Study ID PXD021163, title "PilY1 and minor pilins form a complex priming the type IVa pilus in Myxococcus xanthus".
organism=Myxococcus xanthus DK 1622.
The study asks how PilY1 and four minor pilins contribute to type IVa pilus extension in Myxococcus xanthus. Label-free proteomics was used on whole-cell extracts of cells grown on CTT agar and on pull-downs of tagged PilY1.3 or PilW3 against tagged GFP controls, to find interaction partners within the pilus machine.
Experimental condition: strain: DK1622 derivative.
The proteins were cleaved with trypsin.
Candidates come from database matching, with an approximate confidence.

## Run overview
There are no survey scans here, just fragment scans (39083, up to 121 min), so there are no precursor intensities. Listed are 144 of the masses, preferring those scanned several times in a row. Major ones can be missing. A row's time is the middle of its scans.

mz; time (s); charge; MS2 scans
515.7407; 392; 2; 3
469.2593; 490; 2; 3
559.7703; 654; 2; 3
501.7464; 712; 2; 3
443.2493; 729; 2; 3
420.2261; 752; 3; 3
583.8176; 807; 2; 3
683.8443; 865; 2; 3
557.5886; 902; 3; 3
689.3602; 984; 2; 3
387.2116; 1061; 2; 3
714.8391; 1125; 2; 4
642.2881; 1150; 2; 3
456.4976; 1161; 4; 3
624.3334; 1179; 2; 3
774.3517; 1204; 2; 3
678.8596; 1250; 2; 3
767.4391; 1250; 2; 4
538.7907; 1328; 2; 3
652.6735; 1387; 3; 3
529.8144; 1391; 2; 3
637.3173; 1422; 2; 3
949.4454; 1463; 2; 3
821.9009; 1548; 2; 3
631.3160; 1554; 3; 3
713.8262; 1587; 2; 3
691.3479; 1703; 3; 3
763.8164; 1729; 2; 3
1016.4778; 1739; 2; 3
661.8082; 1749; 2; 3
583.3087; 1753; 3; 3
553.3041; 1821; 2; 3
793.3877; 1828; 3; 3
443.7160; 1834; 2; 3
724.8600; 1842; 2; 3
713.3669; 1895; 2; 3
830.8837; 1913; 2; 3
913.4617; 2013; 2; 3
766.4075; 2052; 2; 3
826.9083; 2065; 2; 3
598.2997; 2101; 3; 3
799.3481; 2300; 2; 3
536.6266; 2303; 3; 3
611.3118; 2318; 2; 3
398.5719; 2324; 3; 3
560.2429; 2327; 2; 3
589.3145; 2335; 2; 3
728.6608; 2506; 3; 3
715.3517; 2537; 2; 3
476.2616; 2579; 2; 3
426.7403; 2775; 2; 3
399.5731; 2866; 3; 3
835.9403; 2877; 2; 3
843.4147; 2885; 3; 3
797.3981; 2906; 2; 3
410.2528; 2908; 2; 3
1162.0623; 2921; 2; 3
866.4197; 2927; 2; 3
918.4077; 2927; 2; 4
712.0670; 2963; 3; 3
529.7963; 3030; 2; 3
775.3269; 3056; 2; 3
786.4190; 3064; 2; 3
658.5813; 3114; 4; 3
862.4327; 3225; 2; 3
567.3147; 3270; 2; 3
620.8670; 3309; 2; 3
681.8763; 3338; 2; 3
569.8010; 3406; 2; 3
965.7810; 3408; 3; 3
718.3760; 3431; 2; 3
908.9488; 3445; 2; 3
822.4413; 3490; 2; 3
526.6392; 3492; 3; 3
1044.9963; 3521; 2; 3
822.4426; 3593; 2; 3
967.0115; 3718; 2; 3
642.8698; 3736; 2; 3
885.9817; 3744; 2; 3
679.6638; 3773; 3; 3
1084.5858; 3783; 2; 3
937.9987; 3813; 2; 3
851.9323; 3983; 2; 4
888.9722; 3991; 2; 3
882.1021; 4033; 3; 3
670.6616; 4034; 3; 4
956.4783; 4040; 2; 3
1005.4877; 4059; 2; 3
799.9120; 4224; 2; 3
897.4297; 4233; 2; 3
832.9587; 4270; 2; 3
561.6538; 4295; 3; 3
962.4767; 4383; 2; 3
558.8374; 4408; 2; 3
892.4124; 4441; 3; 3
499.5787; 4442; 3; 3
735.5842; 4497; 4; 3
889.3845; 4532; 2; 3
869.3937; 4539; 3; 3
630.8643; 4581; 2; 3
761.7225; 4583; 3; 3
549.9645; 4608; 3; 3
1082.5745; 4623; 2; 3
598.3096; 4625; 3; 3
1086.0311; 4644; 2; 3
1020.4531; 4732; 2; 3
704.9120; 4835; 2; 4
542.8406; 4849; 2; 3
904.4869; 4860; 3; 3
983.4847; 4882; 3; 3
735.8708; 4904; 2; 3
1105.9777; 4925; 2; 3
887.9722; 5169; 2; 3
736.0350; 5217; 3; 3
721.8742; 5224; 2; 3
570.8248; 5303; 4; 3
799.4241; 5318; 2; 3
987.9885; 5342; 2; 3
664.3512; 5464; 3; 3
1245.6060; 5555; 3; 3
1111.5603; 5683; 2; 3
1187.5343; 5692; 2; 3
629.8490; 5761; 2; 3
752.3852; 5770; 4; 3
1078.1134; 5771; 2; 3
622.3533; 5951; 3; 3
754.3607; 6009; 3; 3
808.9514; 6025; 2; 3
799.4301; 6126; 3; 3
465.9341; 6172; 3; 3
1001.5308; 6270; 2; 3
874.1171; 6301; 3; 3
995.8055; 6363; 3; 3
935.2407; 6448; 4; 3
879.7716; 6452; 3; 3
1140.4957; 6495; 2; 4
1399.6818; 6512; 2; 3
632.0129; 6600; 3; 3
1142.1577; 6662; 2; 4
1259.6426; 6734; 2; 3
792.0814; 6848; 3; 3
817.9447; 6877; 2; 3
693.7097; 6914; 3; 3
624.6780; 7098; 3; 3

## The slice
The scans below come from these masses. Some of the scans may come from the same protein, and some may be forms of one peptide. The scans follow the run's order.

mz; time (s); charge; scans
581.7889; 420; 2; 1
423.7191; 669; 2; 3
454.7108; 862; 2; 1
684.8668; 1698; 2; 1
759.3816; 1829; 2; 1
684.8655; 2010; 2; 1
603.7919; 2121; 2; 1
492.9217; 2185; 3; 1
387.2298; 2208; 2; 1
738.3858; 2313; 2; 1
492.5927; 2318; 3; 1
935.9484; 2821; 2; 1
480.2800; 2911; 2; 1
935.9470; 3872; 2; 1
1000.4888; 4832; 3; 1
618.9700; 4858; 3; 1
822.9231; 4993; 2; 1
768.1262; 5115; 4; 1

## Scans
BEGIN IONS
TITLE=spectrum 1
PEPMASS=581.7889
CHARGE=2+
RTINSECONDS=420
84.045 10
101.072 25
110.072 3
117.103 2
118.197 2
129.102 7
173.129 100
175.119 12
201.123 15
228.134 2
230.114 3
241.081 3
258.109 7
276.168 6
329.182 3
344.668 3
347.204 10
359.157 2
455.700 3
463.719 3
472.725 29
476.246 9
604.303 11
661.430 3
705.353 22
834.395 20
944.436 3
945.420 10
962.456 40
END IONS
Best candidate: TVQETQEATR
Est. probability: 99%
From: Methyl-accepting chemotaxis protein (MCP) signaling domain (MXAN_3453, Q1D6S3)
Peak identities: {"E-H2O immonium": 84.045, "Q immonium": 101.072, "a(2)": 173.129, "y(1)": 175.119, "b(2)": 201.123, "internal-VQ": 228.134, "internal-TQ": 230.114, "internal-QE": 258.109, "y(2)": 276.168, "b(3)": 329.182, "y(6)-NH3++": 344.668, "y(3)": 347.204, "internal-QET": 359.157, "y(8)-H2O++": 472.725, "y(4)": 476.246, "y(5)": 604.303, "y(6)": 705.353, "y(7)": 834.395, "y(8)-H2O": 944.436, "y(8)-NH3": 945.420, "y(8)": 962.456}

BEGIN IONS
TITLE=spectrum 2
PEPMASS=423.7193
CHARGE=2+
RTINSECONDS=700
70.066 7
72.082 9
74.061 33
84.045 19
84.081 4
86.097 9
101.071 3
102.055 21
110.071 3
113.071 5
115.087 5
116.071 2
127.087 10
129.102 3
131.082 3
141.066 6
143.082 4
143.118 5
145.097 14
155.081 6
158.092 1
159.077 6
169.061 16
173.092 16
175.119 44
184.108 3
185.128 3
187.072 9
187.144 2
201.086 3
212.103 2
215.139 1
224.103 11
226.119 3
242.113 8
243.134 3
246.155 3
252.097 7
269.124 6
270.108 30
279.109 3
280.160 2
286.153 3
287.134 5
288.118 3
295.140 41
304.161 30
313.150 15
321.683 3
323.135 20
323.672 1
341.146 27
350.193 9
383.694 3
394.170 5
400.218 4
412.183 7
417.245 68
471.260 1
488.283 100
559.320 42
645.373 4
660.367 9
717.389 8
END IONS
Best candidate: EGTAALER
Est. probability: 99%
From: Methyl-accepting chemotaxis protein (MCP) signaling domain (MXAN_3453, Q1D6S3)
Peak identities: {"T immonium": 74.061, "E-H2O immonium": 84.045, "L/I immonium": 86.097, "a(1)": 102.055, "internal-AA-CO": 115.087, "internal-AA": 143.082, "internal-TA-CO": 145.097, "internal-TA-H2O": 155.081, "y(1)-NH3": 158.092, "a(2)": 159.077, "b(2)-H2O": 169.061, "internal-TA": 173.092, "y(1)": 175.119, "internal-AL": 185.128, "b(2)": 187.072, "internal-LE-CO": 215.139, "internal-LE": 243.134, "b(3)-H2O": 270.108, "y(5)++": 280.160, "y(2)-H2O": 286.153, "y(2)-NH3": 287.134, "b(3)": 288.118, "y(2)": 304.161, "y(6)-H2O++": 321.683, "b(4)-H2O": 341.146, "y(7)-H2O++": 350.193, "y(3)-NH3": 400.218, "b(5)-H2O": 412.183, "y(3)": 417.245, "y(4)-NH3": 471.260, "y(4)": 488.283, "y(5)": 559.320, "y(6)": 660.367, "y(7)": 717.389}

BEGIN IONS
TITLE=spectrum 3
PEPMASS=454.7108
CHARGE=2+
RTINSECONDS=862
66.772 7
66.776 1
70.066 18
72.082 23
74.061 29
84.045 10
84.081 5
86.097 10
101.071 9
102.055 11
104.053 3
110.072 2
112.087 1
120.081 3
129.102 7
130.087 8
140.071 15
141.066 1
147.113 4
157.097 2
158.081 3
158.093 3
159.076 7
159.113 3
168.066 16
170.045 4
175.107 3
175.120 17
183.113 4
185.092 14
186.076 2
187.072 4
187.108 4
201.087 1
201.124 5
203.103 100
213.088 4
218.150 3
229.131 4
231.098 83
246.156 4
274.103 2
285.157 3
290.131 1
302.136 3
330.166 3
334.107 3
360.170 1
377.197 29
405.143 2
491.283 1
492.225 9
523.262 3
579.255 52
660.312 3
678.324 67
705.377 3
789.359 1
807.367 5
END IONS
Best candidate: TEVSDMAR
Est. probability: 99%
From: Methyl-accepting chemotaxis protein (MCP) signaling domain (MXAN_3453, Q1D6S3)
Peak identities: {"V immonium": 72.082, "a(1)": 74.061, "E-H2O immonium": 84.045, "E immonium": 102.055, "M immonium": 104.053, "R-NH3 immonium": 112.087, "y(1)-NH3": 158.093, "internal-VS-CO": 159.113, "y(1)": 175.120, "internal-VS": 187.108, "a(2)": 203.103, "b(2)-H2O": 213.088, "y(2)-NH3": 229.131, "b(2)": 231.098, "y(2)": 246.156, "y(5)++": 290.131, "internal-VSD": 302.136, "b(3)": 330.166, "internal-SDM": 334.107, "y(3)-NH3": 360.170, "y(3)": 377.197, "internal-SDMA": 405.143, "y(4)": 492.225, "y(5)": 579.255, "y(6)-H2O": 660.312, "y(6)": 678.324, "y(7)-H2O": 789.359, "y(7)": 807.367}

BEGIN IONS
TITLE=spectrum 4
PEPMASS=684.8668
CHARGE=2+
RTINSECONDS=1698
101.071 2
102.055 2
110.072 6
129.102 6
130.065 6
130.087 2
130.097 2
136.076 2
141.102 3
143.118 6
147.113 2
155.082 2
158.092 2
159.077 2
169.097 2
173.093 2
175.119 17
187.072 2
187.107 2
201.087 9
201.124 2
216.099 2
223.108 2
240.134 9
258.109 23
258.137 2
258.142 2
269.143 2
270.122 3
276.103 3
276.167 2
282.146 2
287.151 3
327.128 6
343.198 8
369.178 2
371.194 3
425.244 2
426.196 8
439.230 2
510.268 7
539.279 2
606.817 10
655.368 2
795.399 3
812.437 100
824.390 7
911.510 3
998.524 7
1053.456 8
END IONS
Best candidate: AEGLSVPAAQAQAR
Est. probability: 90%
From: Methyl-accepting chemotaxis protein (MCP) signaling domain (MXAN_3453, Q1D6S3)
Peak identities: {"Q immonium": 101.071, "E immonium": 102.055, "internal-PA-CO": 141.102, "y(1)-NH3": 158.092, "internal-EG-CO": 159.077, "internal-PA": 169.097, "a(2)": 173.093, "y(1)": 175.119, "internal-EG": 187.072, "internal-SV": 187.107, "b(2)": 201.087, "internal-LS": 201.124, "internal-PAA": 240.134, "b(3)": 258.109, "a(4)": 343.198, "b(4)": 371.194, "internal-PAAQA": 439.230, "b(6)-H2O": 539.279, "y(8)": 812.437, "y(9)": 911.510}

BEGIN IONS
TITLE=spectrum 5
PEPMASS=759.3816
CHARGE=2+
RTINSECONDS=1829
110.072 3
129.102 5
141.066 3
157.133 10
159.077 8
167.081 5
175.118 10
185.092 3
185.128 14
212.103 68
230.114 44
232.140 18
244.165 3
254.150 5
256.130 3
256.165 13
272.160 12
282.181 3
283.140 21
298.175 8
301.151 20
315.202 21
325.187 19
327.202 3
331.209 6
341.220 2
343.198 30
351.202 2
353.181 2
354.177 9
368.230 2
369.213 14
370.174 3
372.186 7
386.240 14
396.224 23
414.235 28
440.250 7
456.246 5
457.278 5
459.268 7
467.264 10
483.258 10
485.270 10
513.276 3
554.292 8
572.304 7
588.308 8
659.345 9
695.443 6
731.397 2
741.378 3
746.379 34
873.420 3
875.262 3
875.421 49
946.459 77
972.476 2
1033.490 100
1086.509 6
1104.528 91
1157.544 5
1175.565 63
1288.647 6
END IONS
Best candidate: ASALAASAESAEQVGR
Est. probability: 99%
From: Methyl-accepting chemotaxis protein (MCP) signaling domain (MXAN_3453, Q1D6S3)
Peak identities: {"b(2)-H2O": 141.066, "internal-AL-CO": 157.133, "b(2)": 159.077, "y(1)": 175.118, "internal-AL": 185.128, "b(3)-H2O": 212.103, "b(3)": 230.114, "y(2)": 232.140, "internal-SAL-H2O": 254.150, "internal-ALA": 256.165, "internal-SAL": 272.160, "internal-AASA": 301.151, "a(4)": 315.202, "b(4)-H2O": 325.187, "internal-ALAA": 327.202, "y(3)": 331.209, "b(4)": 343.198, "a(5)": 386.240, "b(5)-H2O": 396.224, "b(5)": 414.235, "a(6)": 457.278, "y(4)": 459.268, "b(6)-H2O": 467.264, "b(6)": 485.270, "b(7)-H2O": 554.292, "b(7)": 572.304, "y(5)": 588.308, "y(6)": 659.345, "y(7)": 746.379, "y(8)": 875.421, "y(9)": 946.459, "y(10)": 1033.490, "y(11)-H2O": 1086.509, "y(11)": 1104.528, "y(12)": 1175.565, "y(13)": 1288.647}

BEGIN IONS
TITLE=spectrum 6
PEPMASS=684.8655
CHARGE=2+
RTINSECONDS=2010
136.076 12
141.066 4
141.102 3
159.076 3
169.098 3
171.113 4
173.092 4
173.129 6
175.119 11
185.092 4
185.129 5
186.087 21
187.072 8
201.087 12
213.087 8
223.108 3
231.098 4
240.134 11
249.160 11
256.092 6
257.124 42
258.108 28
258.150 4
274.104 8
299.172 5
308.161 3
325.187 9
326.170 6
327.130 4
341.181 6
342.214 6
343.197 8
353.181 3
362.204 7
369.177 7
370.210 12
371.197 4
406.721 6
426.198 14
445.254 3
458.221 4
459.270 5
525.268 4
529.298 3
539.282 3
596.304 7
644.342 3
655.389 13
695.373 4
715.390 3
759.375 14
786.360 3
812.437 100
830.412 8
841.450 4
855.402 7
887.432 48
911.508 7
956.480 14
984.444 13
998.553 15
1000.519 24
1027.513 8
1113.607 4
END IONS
The same precursor as scan 4, but 5 min later. Shared peaks include that scan's b(2), b(3), b(4), y(1), y(8) and y(9).
Best candidate: AEGLSVPAAQAQAR
Est. probability: 99%
From: Methyl-accepting chemotaxis protein (MCP) signaling domain (MXAN_3453, Q1D6S3)
Peak identities: {"a(2)": 173.092, "y(1)": 175.119, "b(2)": 201.087, "internal-PAA": 240.134, "b(3)": 258.108, "a(4)": 343.197, "b(4)-H2O": 353.181, "b(4)": 371.197, "y(8)++": 406.721, "y(4)": 445.254, "b(5)": 458.221, "b(6)-H2O": 539.282, "y(6)": 644.342, "y(7)": 715.390, "y(8)": 812.437, "y(9)": 911.508, "y(10)": 998.553}
Probably co-isolated: ADSIEC(cam)VAYSQK (2+), giving b(2) 187.072, b(3) 274.104, y(3) 362.204, y(4) 525.268, y(5) 596.304, y(6) 695.373, y(7) 855.402, y(8) 984.444

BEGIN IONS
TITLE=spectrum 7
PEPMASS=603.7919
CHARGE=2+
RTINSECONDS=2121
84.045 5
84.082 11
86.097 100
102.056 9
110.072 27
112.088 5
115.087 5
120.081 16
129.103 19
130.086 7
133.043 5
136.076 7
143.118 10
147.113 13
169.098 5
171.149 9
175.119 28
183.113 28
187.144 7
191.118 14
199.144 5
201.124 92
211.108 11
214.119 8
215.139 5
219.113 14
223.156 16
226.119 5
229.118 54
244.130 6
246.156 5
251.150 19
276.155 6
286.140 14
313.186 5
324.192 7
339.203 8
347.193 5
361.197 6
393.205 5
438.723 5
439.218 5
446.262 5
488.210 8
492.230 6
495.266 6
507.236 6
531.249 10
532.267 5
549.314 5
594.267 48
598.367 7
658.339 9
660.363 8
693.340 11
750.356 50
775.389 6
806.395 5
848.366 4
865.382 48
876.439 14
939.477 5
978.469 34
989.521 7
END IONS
Best candidate: EVLDGVSNSMR
Est. probability: 99%
From: Methyl-accepting chemotaxis protein (MCP) signaling domain (MXAN_3453, Q1D6S3)
Peak identities: {"E-H2O immonium": 84.045, "L/I immonium": 86.097, "a(1)": 102.056, "R-NH3 immonium": 112.088, "y(1)": 175.119, "a(2)": 201.124, "b(2)-H2O": 211.108, "internal-GVS-H2O": 226.119, "b(2)": 229.118, "internal-GVS": 244.130, "internal-LDG": 286.140, "b(3)-H2O": 324.192, "b(4)-H2O": 439.218, "y(4)": 507.236, "y(5)": 594.267, "y(6)": 693.340, "y(7)": 750.356, "y(8)-NH3": 848.366, "y(8)": 865.382, "y(9)": 978.469}
Probably co-isolated: HLQGLPDVAEK (2+), giving y(1) 147.113, b(2) 251.150, y(2) 276.155, y(3) 347.193, y(4) 446.262, b(5) 549.314, y(6) 658.339

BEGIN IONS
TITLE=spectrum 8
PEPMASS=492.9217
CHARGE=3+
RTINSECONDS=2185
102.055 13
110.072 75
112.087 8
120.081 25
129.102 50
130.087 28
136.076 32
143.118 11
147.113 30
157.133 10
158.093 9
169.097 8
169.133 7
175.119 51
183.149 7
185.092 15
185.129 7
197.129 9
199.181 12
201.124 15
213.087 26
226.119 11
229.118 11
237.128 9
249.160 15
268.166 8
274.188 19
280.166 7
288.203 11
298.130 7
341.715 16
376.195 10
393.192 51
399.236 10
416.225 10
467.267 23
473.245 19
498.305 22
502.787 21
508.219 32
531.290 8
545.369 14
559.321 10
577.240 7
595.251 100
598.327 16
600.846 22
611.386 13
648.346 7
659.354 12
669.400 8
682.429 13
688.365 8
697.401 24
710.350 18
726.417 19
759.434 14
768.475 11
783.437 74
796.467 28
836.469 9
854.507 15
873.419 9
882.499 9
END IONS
Best candidate: IREVLDGVSN(deam)SMR
Est. probability: 99%
From: Methyl-accepting chemotaxis protein (MCP) signaling domain (MXAN_3453, Q1D6S3)
Peak identities: {"E immonium": 102.055, "R-NH3 immonium": 112.087, "y(1)-NH3": 158.093, "y(1)": 175.119, "y(5)++": 298.130, "y(3)": 393.192, "b(3)": 399.236, "b(4)": 498.305, "y(4)": 508.219, "y(5)-H2O": 577.240, "y(5)": 595.251, "b(5)": 611.386, "b(6)": 726.417, "b(7)": 783.437, "a(8)": 854.507, "b(8)": 882.499}

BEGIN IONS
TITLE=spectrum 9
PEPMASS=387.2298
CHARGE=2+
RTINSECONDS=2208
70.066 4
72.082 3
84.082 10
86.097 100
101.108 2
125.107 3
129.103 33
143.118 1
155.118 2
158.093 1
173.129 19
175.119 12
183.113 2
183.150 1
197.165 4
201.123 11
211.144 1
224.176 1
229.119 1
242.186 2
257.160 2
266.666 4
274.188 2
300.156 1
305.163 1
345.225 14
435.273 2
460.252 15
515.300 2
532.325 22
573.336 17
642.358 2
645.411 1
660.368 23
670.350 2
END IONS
Best candidate: LSLDAVR
Est. probability: 99%
From: Methyl-accepting chemotaxis protein (MCP) signaling domain (MXAN_3453, Q1D6S3)
Peak identities: {"V immonium": 72.082, "L/I immonium": 86.097, "y(1)-NH3": 158.093, "a(2)": 173.129, "y(1)": 175.119, "b(2)-H2O": 183.113, "b(2)": 201.123, "internal-LD": 229.119, "y(2)-NH3": 257.160, "y(2)": 274.188, "internal-LDA": 300.156, "y(3)": 345.225, "y(4)": 460.252, "y(5)": 573.336, "y(6)-H2O": 642.358, "y(6)": 660.368}

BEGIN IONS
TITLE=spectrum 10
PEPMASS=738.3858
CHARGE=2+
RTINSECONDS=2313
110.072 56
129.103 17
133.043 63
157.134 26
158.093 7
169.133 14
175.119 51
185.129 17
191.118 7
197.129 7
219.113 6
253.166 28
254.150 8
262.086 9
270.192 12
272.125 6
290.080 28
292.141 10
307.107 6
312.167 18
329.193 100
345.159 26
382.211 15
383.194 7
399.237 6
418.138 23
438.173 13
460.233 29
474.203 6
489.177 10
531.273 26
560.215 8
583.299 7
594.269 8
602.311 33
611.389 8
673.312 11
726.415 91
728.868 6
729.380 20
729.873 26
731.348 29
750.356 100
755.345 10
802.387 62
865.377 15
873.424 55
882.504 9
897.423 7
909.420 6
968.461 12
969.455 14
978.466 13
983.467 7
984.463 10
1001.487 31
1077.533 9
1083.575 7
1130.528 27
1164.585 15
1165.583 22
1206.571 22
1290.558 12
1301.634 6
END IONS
Against scan 8, the neutral mass is about 0.99 Da lighter. Recurring here: that scan's b(3), b(5), b(6), b(8) and y(1). Shifted by that mass: scan 8's y(5) to 594.269.
Best candidate: IREVLDGVSNSMR
Est. probability: 99%
From: Methyl-accepting chemotaxis protein (MCP) signaling domain (MXAN_3453, Q1D6S3)
Peak identities: {"y(1)-NH3": 158.093, "y(1)": 175.119, "b(2)-NH3": 253.166, "b(2)": 270.192, "internal-DGV": 272.125, "b(3)-NH3": 382.211, "b(3)": 399.237, "y(5)": 594.269, "b(5)": 611.389, "b(6)": 726.415, "precursor-H2O++": 729.380, "precursor-NH3++": 729.873, "y(7)": 750.356, "y(8)": 865.377, "b(8)": 882.504, "y(9)": 978.466, "y(10)": 1077.533, "b(10)": 1083.575, "y(11)": 1206.571}
Probably co-isolated: ALC(cam)EQAAEAAMPGR (2+), giving b(2) 185.129, y(3) 329.193, b(3) 345.159, y(4) 460.233, b(4) 474.203, y(5) 531.273, y(6) 602.311, y(7) 731.348, y(8) 802.387, y(9) 873.424, y(10) 1001.487, y(11) 1130.528, y(12) 1290.558

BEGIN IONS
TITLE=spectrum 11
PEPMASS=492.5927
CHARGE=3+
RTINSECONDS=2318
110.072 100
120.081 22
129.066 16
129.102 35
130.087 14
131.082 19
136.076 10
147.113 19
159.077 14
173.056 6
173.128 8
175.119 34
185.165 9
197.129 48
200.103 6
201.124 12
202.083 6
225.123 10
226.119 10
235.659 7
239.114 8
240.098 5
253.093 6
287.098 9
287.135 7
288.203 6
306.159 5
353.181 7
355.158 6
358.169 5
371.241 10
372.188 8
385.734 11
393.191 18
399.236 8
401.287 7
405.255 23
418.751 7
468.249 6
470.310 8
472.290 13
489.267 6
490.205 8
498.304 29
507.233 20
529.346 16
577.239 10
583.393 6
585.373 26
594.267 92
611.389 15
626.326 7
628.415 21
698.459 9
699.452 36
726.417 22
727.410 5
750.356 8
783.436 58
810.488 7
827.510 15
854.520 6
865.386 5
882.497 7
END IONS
Same neutral mass as scan 10, at another charge and at about the same time. The peaks in common include scan 10's b(3), b(5), b(6), b(8), y(1), y(5), y(7) and y(8).
Best candidate: IREVLDGVSNSMR
Est. probability: 99%
From: Methyl-accepting chemotaxis protein (MCP) signaling domain (MXAN_3453, Q1D6S3)
Peak identities: {"y(1)": 175.119, "y(2)": 306.159, "a(3)": 371.241, "y(3)": 393.191, "b(3)": 399.236, "a(4)": 470.310, "y(4)-NH3": 490.205, "b(4)": 498.304, "y(4)": 507.233, "y(5)-NH3": 577.239, "a(5)": 583.393, "y(5)": 594.267, "b(5)": 611.389, "b(6)": 726.417, "y(7)": 750.356, "b(7)": 783.436, "y(8)": 865.386, "b(8)": 882.497}
Probably co-isolated: SAQAVQLLR (2+), giving b(2) 159.077, b(3) 287.135, y(2) 288.203, y(3) 401.287, y(4) 529.346, y(5) 628.415, y(6) 699.452, y(7) 827.510

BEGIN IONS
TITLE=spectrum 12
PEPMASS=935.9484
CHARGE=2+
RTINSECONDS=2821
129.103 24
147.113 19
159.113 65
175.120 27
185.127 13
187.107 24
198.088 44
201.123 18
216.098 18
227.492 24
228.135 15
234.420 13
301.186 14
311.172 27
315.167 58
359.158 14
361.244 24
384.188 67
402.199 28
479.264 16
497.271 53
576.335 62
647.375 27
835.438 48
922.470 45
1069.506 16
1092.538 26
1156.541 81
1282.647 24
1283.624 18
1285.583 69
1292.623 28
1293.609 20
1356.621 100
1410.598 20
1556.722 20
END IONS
Best candidate: SVQSLAESM(ox)SGMASQTLK
Est. probability: 99%
From: Methyl-accepting chemotaxis protein (MCP) signaling domain (MXAN_3453, Q1D6S3)
Peak identities: {"y(1)-H2O": 129.103, "y(1)": 147.113, "a(2)": 159.113, "internal-LA": 185.127, "b(2)": 187.107, "internal-QS-H2O": 198.088, "internal-SL": 201.123, "internal-QS": 216.098, "internal-VQ": 228.135, "b(3)": 315.167, "y(3)": 361.244, "b(4)-H2O": 384.188, "b(4)": 402.199, "b(5)-H2O": 497.271, "y(5)": 576.335, "y(6)": 647.375, "y(8)": 835.438, "y(9)": 922.470, "y(10)": 1069.506, "y(11)-CH4SO": 1092.538, "y(11)": 1156.541, "y(12)": 1285.583, "y(13)-CH4SO": 1292.623, "y(13)": 1356.621, "y(15)": 1556.722}

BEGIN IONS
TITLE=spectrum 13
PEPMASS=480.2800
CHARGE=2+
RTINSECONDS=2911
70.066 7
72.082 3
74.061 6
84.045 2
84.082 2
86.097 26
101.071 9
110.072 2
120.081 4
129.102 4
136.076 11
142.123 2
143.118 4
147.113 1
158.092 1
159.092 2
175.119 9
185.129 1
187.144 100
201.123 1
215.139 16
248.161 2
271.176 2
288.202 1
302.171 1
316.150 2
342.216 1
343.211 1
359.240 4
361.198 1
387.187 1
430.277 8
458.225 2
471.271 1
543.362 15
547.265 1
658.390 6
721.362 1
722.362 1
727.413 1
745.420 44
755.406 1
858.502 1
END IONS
Best candidate: TLSDLAAIR
Est. probability: 99%
From: Methyl-accepting chemotaxis protein (MCP) signaling domain (MXAN_3453, Q1D6S3)
Peak identities: {"a(1)": 74.061, "L/I immonium": 86.097, "y(1)-NH3": 158.092, "y(1)": 175.119, "internal-LA": 185.129, "a(2)": 187.144, "internal-LS": 201.123, "b(2)": 215.139, "y(2)-NH3": 271.176, "y(2)": 288.202, "b(3)": 302.171, "internal-LSD": 316.150, "y(3)-NH3": 342.216, "y(3)": 359.240, "internal-SDLA": 387.187, "y(4)": 430.277, "precursor-H2O++": 471.271, "y(5)": 543.362, "y(6)": 658.390, "y(7)-H2O": 727.413, "y(7)": 745.420, "y(8)": 858.502}

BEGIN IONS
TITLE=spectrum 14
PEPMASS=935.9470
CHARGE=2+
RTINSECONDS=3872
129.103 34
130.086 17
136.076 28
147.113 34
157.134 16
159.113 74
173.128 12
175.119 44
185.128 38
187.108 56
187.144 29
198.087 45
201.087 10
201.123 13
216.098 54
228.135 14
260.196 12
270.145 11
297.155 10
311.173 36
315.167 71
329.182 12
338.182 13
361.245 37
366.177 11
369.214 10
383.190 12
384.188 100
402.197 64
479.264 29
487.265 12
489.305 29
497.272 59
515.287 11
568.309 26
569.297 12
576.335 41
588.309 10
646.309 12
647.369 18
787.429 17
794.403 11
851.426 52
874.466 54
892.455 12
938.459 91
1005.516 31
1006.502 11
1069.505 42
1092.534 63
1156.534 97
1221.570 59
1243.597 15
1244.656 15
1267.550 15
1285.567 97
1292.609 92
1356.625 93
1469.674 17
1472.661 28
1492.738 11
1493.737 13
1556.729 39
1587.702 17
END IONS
Same precursor as scan 12, but 18 min later. A modification may sit on another residue here, which would move the fragments between the two sites. Recurring here: that scan's y(3), y(5), y(6), y(10), y(11), y(12), y(13) and y(15).
Best candidate: SVQSLAESMSGM(ox)ASQTLK
Est. probability: 99%
From: Methyl-accepting chemotaxis protein (MCP) signaling domain (MXAN_3453, Q1D6S3)
Peak identities: {"y(1)-H2O": 129.103, "y(1)-NH3": 130.086, "y(1)": 147.113, "internal-LA-CO": 157.134, "a(2)": 159.113, "internal-SL-CO": 173.128, "internal-LA": 185.128, "b(2)": 187.108, "internal-QS-H2O": 198.087, "internal-AE": 201.087, "internal-SL": 201.123, "internal-QS": 216.098, "internal-VQ": 228.135, "y(2)": 260.196, "b(3)-H2O": 297.155, "internal-QSL-H2O": 311.173, "b(3)": 315.167, "internal-QSL": 329.182, "y(3)": 361.245, "b(4)-H2O": 384.188, "b(4)": 402.197, "y(4)": 489.305, "b(5)-H2O": 497.272, "b(5)": 515.287, "b(6)-H2O": 568.309, "b(6)-NH3": 569.297, "y(5)": 576.335, "y(6)": 647.369, "y(8)-CH4SO": 787.429, "y(7)": 794.403, "y(8)": 851.426, "y(9)-CH4SO": 874.466, "y(9)": 938.459, "y(10)": 1069.505, "y(11)-CH4SO": 1092.534, "y(11)": 1156.534, "y(12)-CH4SO": 1221.570, "y(12)-H2O": 1267.550, "y(12)": 1285.567, "y(13)-CH4SO": 1292.609, "y(13)": 1356.625, "y(14)": 1469.674, "y(15)-CH4SO": 1492.738, "y(15)-CH4SO isotope": 1493.737, "y(15)": 1556.729}

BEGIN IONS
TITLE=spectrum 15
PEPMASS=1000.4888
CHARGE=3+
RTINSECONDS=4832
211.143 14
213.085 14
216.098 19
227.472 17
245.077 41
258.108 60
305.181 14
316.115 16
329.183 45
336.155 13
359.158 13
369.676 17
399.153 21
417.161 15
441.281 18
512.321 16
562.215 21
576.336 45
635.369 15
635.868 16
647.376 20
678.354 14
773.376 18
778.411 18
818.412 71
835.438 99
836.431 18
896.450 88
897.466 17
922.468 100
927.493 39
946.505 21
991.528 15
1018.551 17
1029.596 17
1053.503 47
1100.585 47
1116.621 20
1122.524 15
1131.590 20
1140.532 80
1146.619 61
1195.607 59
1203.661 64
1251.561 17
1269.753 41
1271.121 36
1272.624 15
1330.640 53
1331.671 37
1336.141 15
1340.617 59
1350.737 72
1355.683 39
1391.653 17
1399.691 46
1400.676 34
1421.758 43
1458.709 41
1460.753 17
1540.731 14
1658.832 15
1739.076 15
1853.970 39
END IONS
Best candidate: TVQETQEATRSVQSLAESMSGMASQTLK with an M+1 precursor
Est. probability: 99%
From: Methyl-accepting chemotaxis protein (MCP) signaling domain (MXAN_3453, Q1D6S3)
Peak identities: {"b(3)": 329.183, "internal-QET": 359.158, "y(5)": 576.336, "y(6)": 647.376, "b(14)++": 773.376, "y(7)": 778.411, "y(8)-NH3": 818.412, "y(8)": 835.438, "y(9)": 922.468, "y(10)": 1053.503, "y(11)-H2O": 1122.524, "y(11)": 1140.532, "y(12)-H2O": 1251.561, "y(24)++": 1271.121, "b(12)": 1330.640, "y(13)": 1340.617, "y(26)++": 1399.691, "b(13)": 1458.709, "y(15)": 1540.731, "b(15)": 1658.832}

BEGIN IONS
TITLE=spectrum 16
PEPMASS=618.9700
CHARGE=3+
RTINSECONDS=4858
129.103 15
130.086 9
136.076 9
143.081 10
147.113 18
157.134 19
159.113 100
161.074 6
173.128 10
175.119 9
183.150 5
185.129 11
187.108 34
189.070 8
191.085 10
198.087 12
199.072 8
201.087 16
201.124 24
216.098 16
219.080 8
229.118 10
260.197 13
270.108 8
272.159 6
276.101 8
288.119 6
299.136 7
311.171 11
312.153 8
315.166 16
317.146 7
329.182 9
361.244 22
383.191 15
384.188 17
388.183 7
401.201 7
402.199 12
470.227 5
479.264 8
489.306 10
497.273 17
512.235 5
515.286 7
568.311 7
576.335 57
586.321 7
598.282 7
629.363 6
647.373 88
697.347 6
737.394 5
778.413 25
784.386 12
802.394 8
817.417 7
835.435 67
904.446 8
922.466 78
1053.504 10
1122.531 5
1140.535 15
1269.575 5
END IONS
Relative to scan 14, the neutral mass is about 15.99 Da lighter. Recurring here: that scan's b(4), b(5), y(1), y(2), y(3), y(4), y(5) and y(6). Shifted by that mass: scan 14's y(7) to 778.413, y(8) to 835.435, y(9) to 922.466, y(10) to 1053.504, y(11) to 1140.535.
Best candidate: SVQSLAESMSGMASQTLK
Est. probability: 99%
From: Methyl-accepting chemotaxis protein (MCP) signaling domain (MXAN_3453, Q1D6S3)
Peak identities: {"y(1)-H2O": 129.103, "y(1)-NH3": 130.086, "y(1)": 147.113, "internal-LA-CO": 157.134, "a(2)": 159.113, "internal-GM-CO": 161.074, "internal-SL-CO": 173.128, "internal-LA": 185.129, "b(2)": 187.108, "internal-GM": 189.070, "internal-SM-CO": 191.085, "internal-QS-H2O": 198.087, "internal-AE": 201.087, "internal-SL": 201.124, "internal-QS": 216.098, "internal-SM": 219.080, "y(2)": 260.197, "internal-AES-H2O": 270.108, "internal-SLA": 272.159, "internal-MSG": 276.101, "internal-AES": 288.119, "internal-SQT-H2O": 299.136, "internal-QSL-H2O": 311.171, "b(3)": 315.166, "internal-SQT": 317.146, "internal-QSL": 329.182, "y(3)": 361.244, "b(4)-H2O": 384.188, "internal-ASQT": 388.183, "internal-SLAE": 401.201, "b(4)": 402.199, "y(4)": 489.306, "b(5)-H2O": 497.273, "b(5)": 515.286, "b(6)-H2O": 568.311, "y(5)": 576.335, "b(6)": 586.321, "y(6)-H2O": 629.363, "y(6)": 647.373, "b(7)-H2O": 697.347, "y(7)": 778.413, "b(8)-H2O": 784.386, "b(8)": 802.394, "y(8)-H2O": 817.417, "y(8)": 835.435, "y(9)": 922.466, "y(10)": 1053.504, "y(11)-H2O": 1122.531, "y(11)": 1140.535, "y(12)": 1269.575}

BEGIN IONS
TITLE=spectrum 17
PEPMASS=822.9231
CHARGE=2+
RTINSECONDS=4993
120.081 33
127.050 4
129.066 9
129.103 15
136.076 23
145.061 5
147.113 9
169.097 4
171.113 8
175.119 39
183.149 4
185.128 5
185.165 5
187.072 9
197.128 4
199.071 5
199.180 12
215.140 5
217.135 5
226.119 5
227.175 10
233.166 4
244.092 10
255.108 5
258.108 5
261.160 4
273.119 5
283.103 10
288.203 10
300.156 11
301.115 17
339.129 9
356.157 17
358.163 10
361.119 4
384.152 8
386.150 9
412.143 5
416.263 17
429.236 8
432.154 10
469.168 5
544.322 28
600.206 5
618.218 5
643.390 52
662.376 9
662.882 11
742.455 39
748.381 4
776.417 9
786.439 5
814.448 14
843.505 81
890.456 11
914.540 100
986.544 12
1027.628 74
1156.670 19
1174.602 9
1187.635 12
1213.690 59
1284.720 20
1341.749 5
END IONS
Best candidate: MGN(deam)GAGELATVVQQLR
Est. probability: 95%
From: Methyl-accepting chemotaxis protein (MCP) signaling domain (MXAN_3453, Q1D6S3)
Peak identities: {"internal-GA": 129.066, "y(1)": 175.119, "internal-LA": 185.128, "internal-GE": 187.072, "internal-N(deam)GA": 244.092, "internal-AGE": 258.108, "y(2)": 288.203, "internal-GEL": 300.156, "internal-GN(deam)GA": 301.115, "b(4)": 361.119, "y(3)": 416.263, "b(5)": 432.154, "y(4)": 544.322, "b(7)-H2O": 600.206, "b(7)": 618.218, "y(5)": 643.390, "y(13)-H2O++": 662.376, "y(13)-H2O++ isotope": 662.882, "y(6)": 742.455, "y(7)": 843.505, "y(8)": 914.540, "y(9)": 1027.628, "y(10)": 1156.670, "y(11)": 1213.690, "y(12)": 1284.720, "y(13)": 1341.749}

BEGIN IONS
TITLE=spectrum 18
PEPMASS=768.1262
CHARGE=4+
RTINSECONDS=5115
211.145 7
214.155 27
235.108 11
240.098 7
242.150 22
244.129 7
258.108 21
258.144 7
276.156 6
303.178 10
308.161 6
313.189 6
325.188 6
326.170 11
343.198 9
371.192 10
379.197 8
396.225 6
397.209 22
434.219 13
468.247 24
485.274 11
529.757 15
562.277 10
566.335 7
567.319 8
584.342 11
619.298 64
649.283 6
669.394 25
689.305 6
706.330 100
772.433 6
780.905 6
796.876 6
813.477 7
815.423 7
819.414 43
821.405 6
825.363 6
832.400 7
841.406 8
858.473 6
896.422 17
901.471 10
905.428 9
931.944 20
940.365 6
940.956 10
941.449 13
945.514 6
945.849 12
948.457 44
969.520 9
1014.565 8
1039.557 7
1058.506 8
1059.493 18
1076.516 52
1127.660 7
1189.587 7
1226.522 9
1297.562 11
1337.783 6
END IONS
Best candidate: QITAAVSAQDAGTHQMAQAIQELSGQMQR
Est. probability: 99%
From: Methyl-accepting chemotaxis protein (MCP) signaling domain (MXAN_3453, Q1D6S3)
Peak identities: {"a(2)": 214.155, "internal-QE-H2O": 240.098, "b(2)": 242.150, "internal-TAA": 244.129, "internal-QE": 258.108, "internal-AVS": 258.144, "y(2)": 303.178, "internal-QAI": 313.189, "b(3)-H2O": 325.188, "b(3)-NH3": 326.170, "b(3)": 343.198, "internal-IQE": 371.192, "b(4)-H2O": 396.225, "b(4)-NH3": 397.209, "y(3)": 434.219, "b(5)-NH3": 468.247, "b(5)": 485.274, "y(9)-H2O++": 529.757, "y(4)": 562.277, "b(6)-H2O": 566.335, "b(6)-NH3": 567.319, "b(6)": 584.342, "y(5)": 619.298, "y(6)-NH3": 689.305, "y(6)": 706.330, "b(16)-H2O++": 796.876, "y(7)": 819.414, "b(17)-H2O++": 832.400, "b(17)++": 841.406, "b(18)-H2O++": 896.422, "b(18)++": 905.428, "b(19)-H2O++": 931.944, "b(19)++": 940.956, "y(8)": 948.457, "y(9)-H2O": 1058.506, "y(9)-NH3": 1059.493, "y(9)": 1076.516}
Probably co-isolated: VVPLLLEQVSSPVR (2+), giving y(7) 772.433, y(8) 901.471, y(9) 1014.565, y(12) 1337.783

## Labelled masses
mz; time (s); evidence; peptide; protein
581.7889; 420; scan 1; TVQETQEATR; Methyl-accepting chemotaxis protein (MCP) signaling domain (Q1D6S3)
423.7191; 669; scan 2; EGTAALER; Methyl-accepting chemotaxis protein (MCP) signaling domain (Q1D6S3)
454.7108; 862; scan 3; TEVSDMAR; Methyl-accepting chemotaxis protein (MCP) signaling domain (Q1D6S3)
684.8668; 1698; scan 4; AEGLSVPAAQAQAR; Methyl-accepting chemotaxis protein (MCP) signaling domain (Q1D6S3)
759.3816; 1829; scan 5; ASALAASAESAEQVGR; Methyl-accepting chemotaxis protein (MCP) signaling domain (Q1D6S3)
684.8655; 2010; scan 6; AEGLSVPAAQAQAR; Methyl-accepting chemotaxis protein (MCP) signaling domain (Q1D6S3)
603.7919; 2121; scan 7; EVLDGVSNSMR; Methyl-accepting chemotaxis protein (MCP) signaling domain (Q1D6S3)
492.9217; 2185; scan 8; IREVLDGVSN(deam)SMR; Methyl-accepting chemotaxis protein (MCP) signaling domain (Q1D6S3)
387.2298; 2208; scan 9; LSLDAVR; Methyl-accepting chemotaxis protein (MCP) signaling domain (Q1D6S3)
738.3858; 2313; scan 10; IREVLDGVSNSMR; Methyl-accepting chemotaxis protein (MCP) signaling domain (Q1D6S3)
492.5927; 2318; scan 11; IREVLDGVSNSMR; Methyl-accepting chemotaxis protein (MCP) signaling domain (Q1D6S3)
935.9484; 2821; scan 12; SVQSLAESM(ox)SGMASQTLK; Methyl-accepting chemotaxis protein (MCP) signaling domain (Q1D6S3)
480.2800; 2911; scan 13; TLSDLAAIR; Methyl-accepting chemotaxis protein (MCP) signaling domain (Q1D6S3)
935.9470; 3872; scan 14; SVQSLAESMSGM(ox)ASQTLK; Methyl-accepting chemotaxis protein (MCP) signaling domain (Q1D6S3)
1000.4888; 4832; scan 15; TVQETQEATRSVQSLAESMSGMASQTLK with an M+1 precursor; Methyl-accepting chemotaxis protein (MCP) signaling domain (Q1D6S3)
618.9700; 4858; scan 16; SVQSLAESMSGMASQTLK; Methyl-accepting chemotaxis protein (MCP) signaling domain (Q1D6S3)
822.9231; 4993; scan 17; MGN(deam)GAGELATVVQQLR; Methyl-accepting chemotaxis protein (MCP) signaling domain (Q1D6S3)
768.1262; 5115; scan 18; QITAAVSAQDAGTHQMAQAIQELSGQMQR; Methyl-accepting chemotaxis protein (MCP) signaling domain (Q1D6S3)

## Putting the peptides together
- Scans 1, 2, 3, 4, 5, 6, 7, 8, 9, 10, 11, 12, 13, 14, 15, 16, 17 and 18: 13 peptides of Methyl-accepting chemotaxis protein (MCP) signaling domain (MXAN_3453, Q1D6S3). These scans cover residues 448-463, 501-541, 609-621, 636-642, 664-692 and 696-737 of its 737 residues.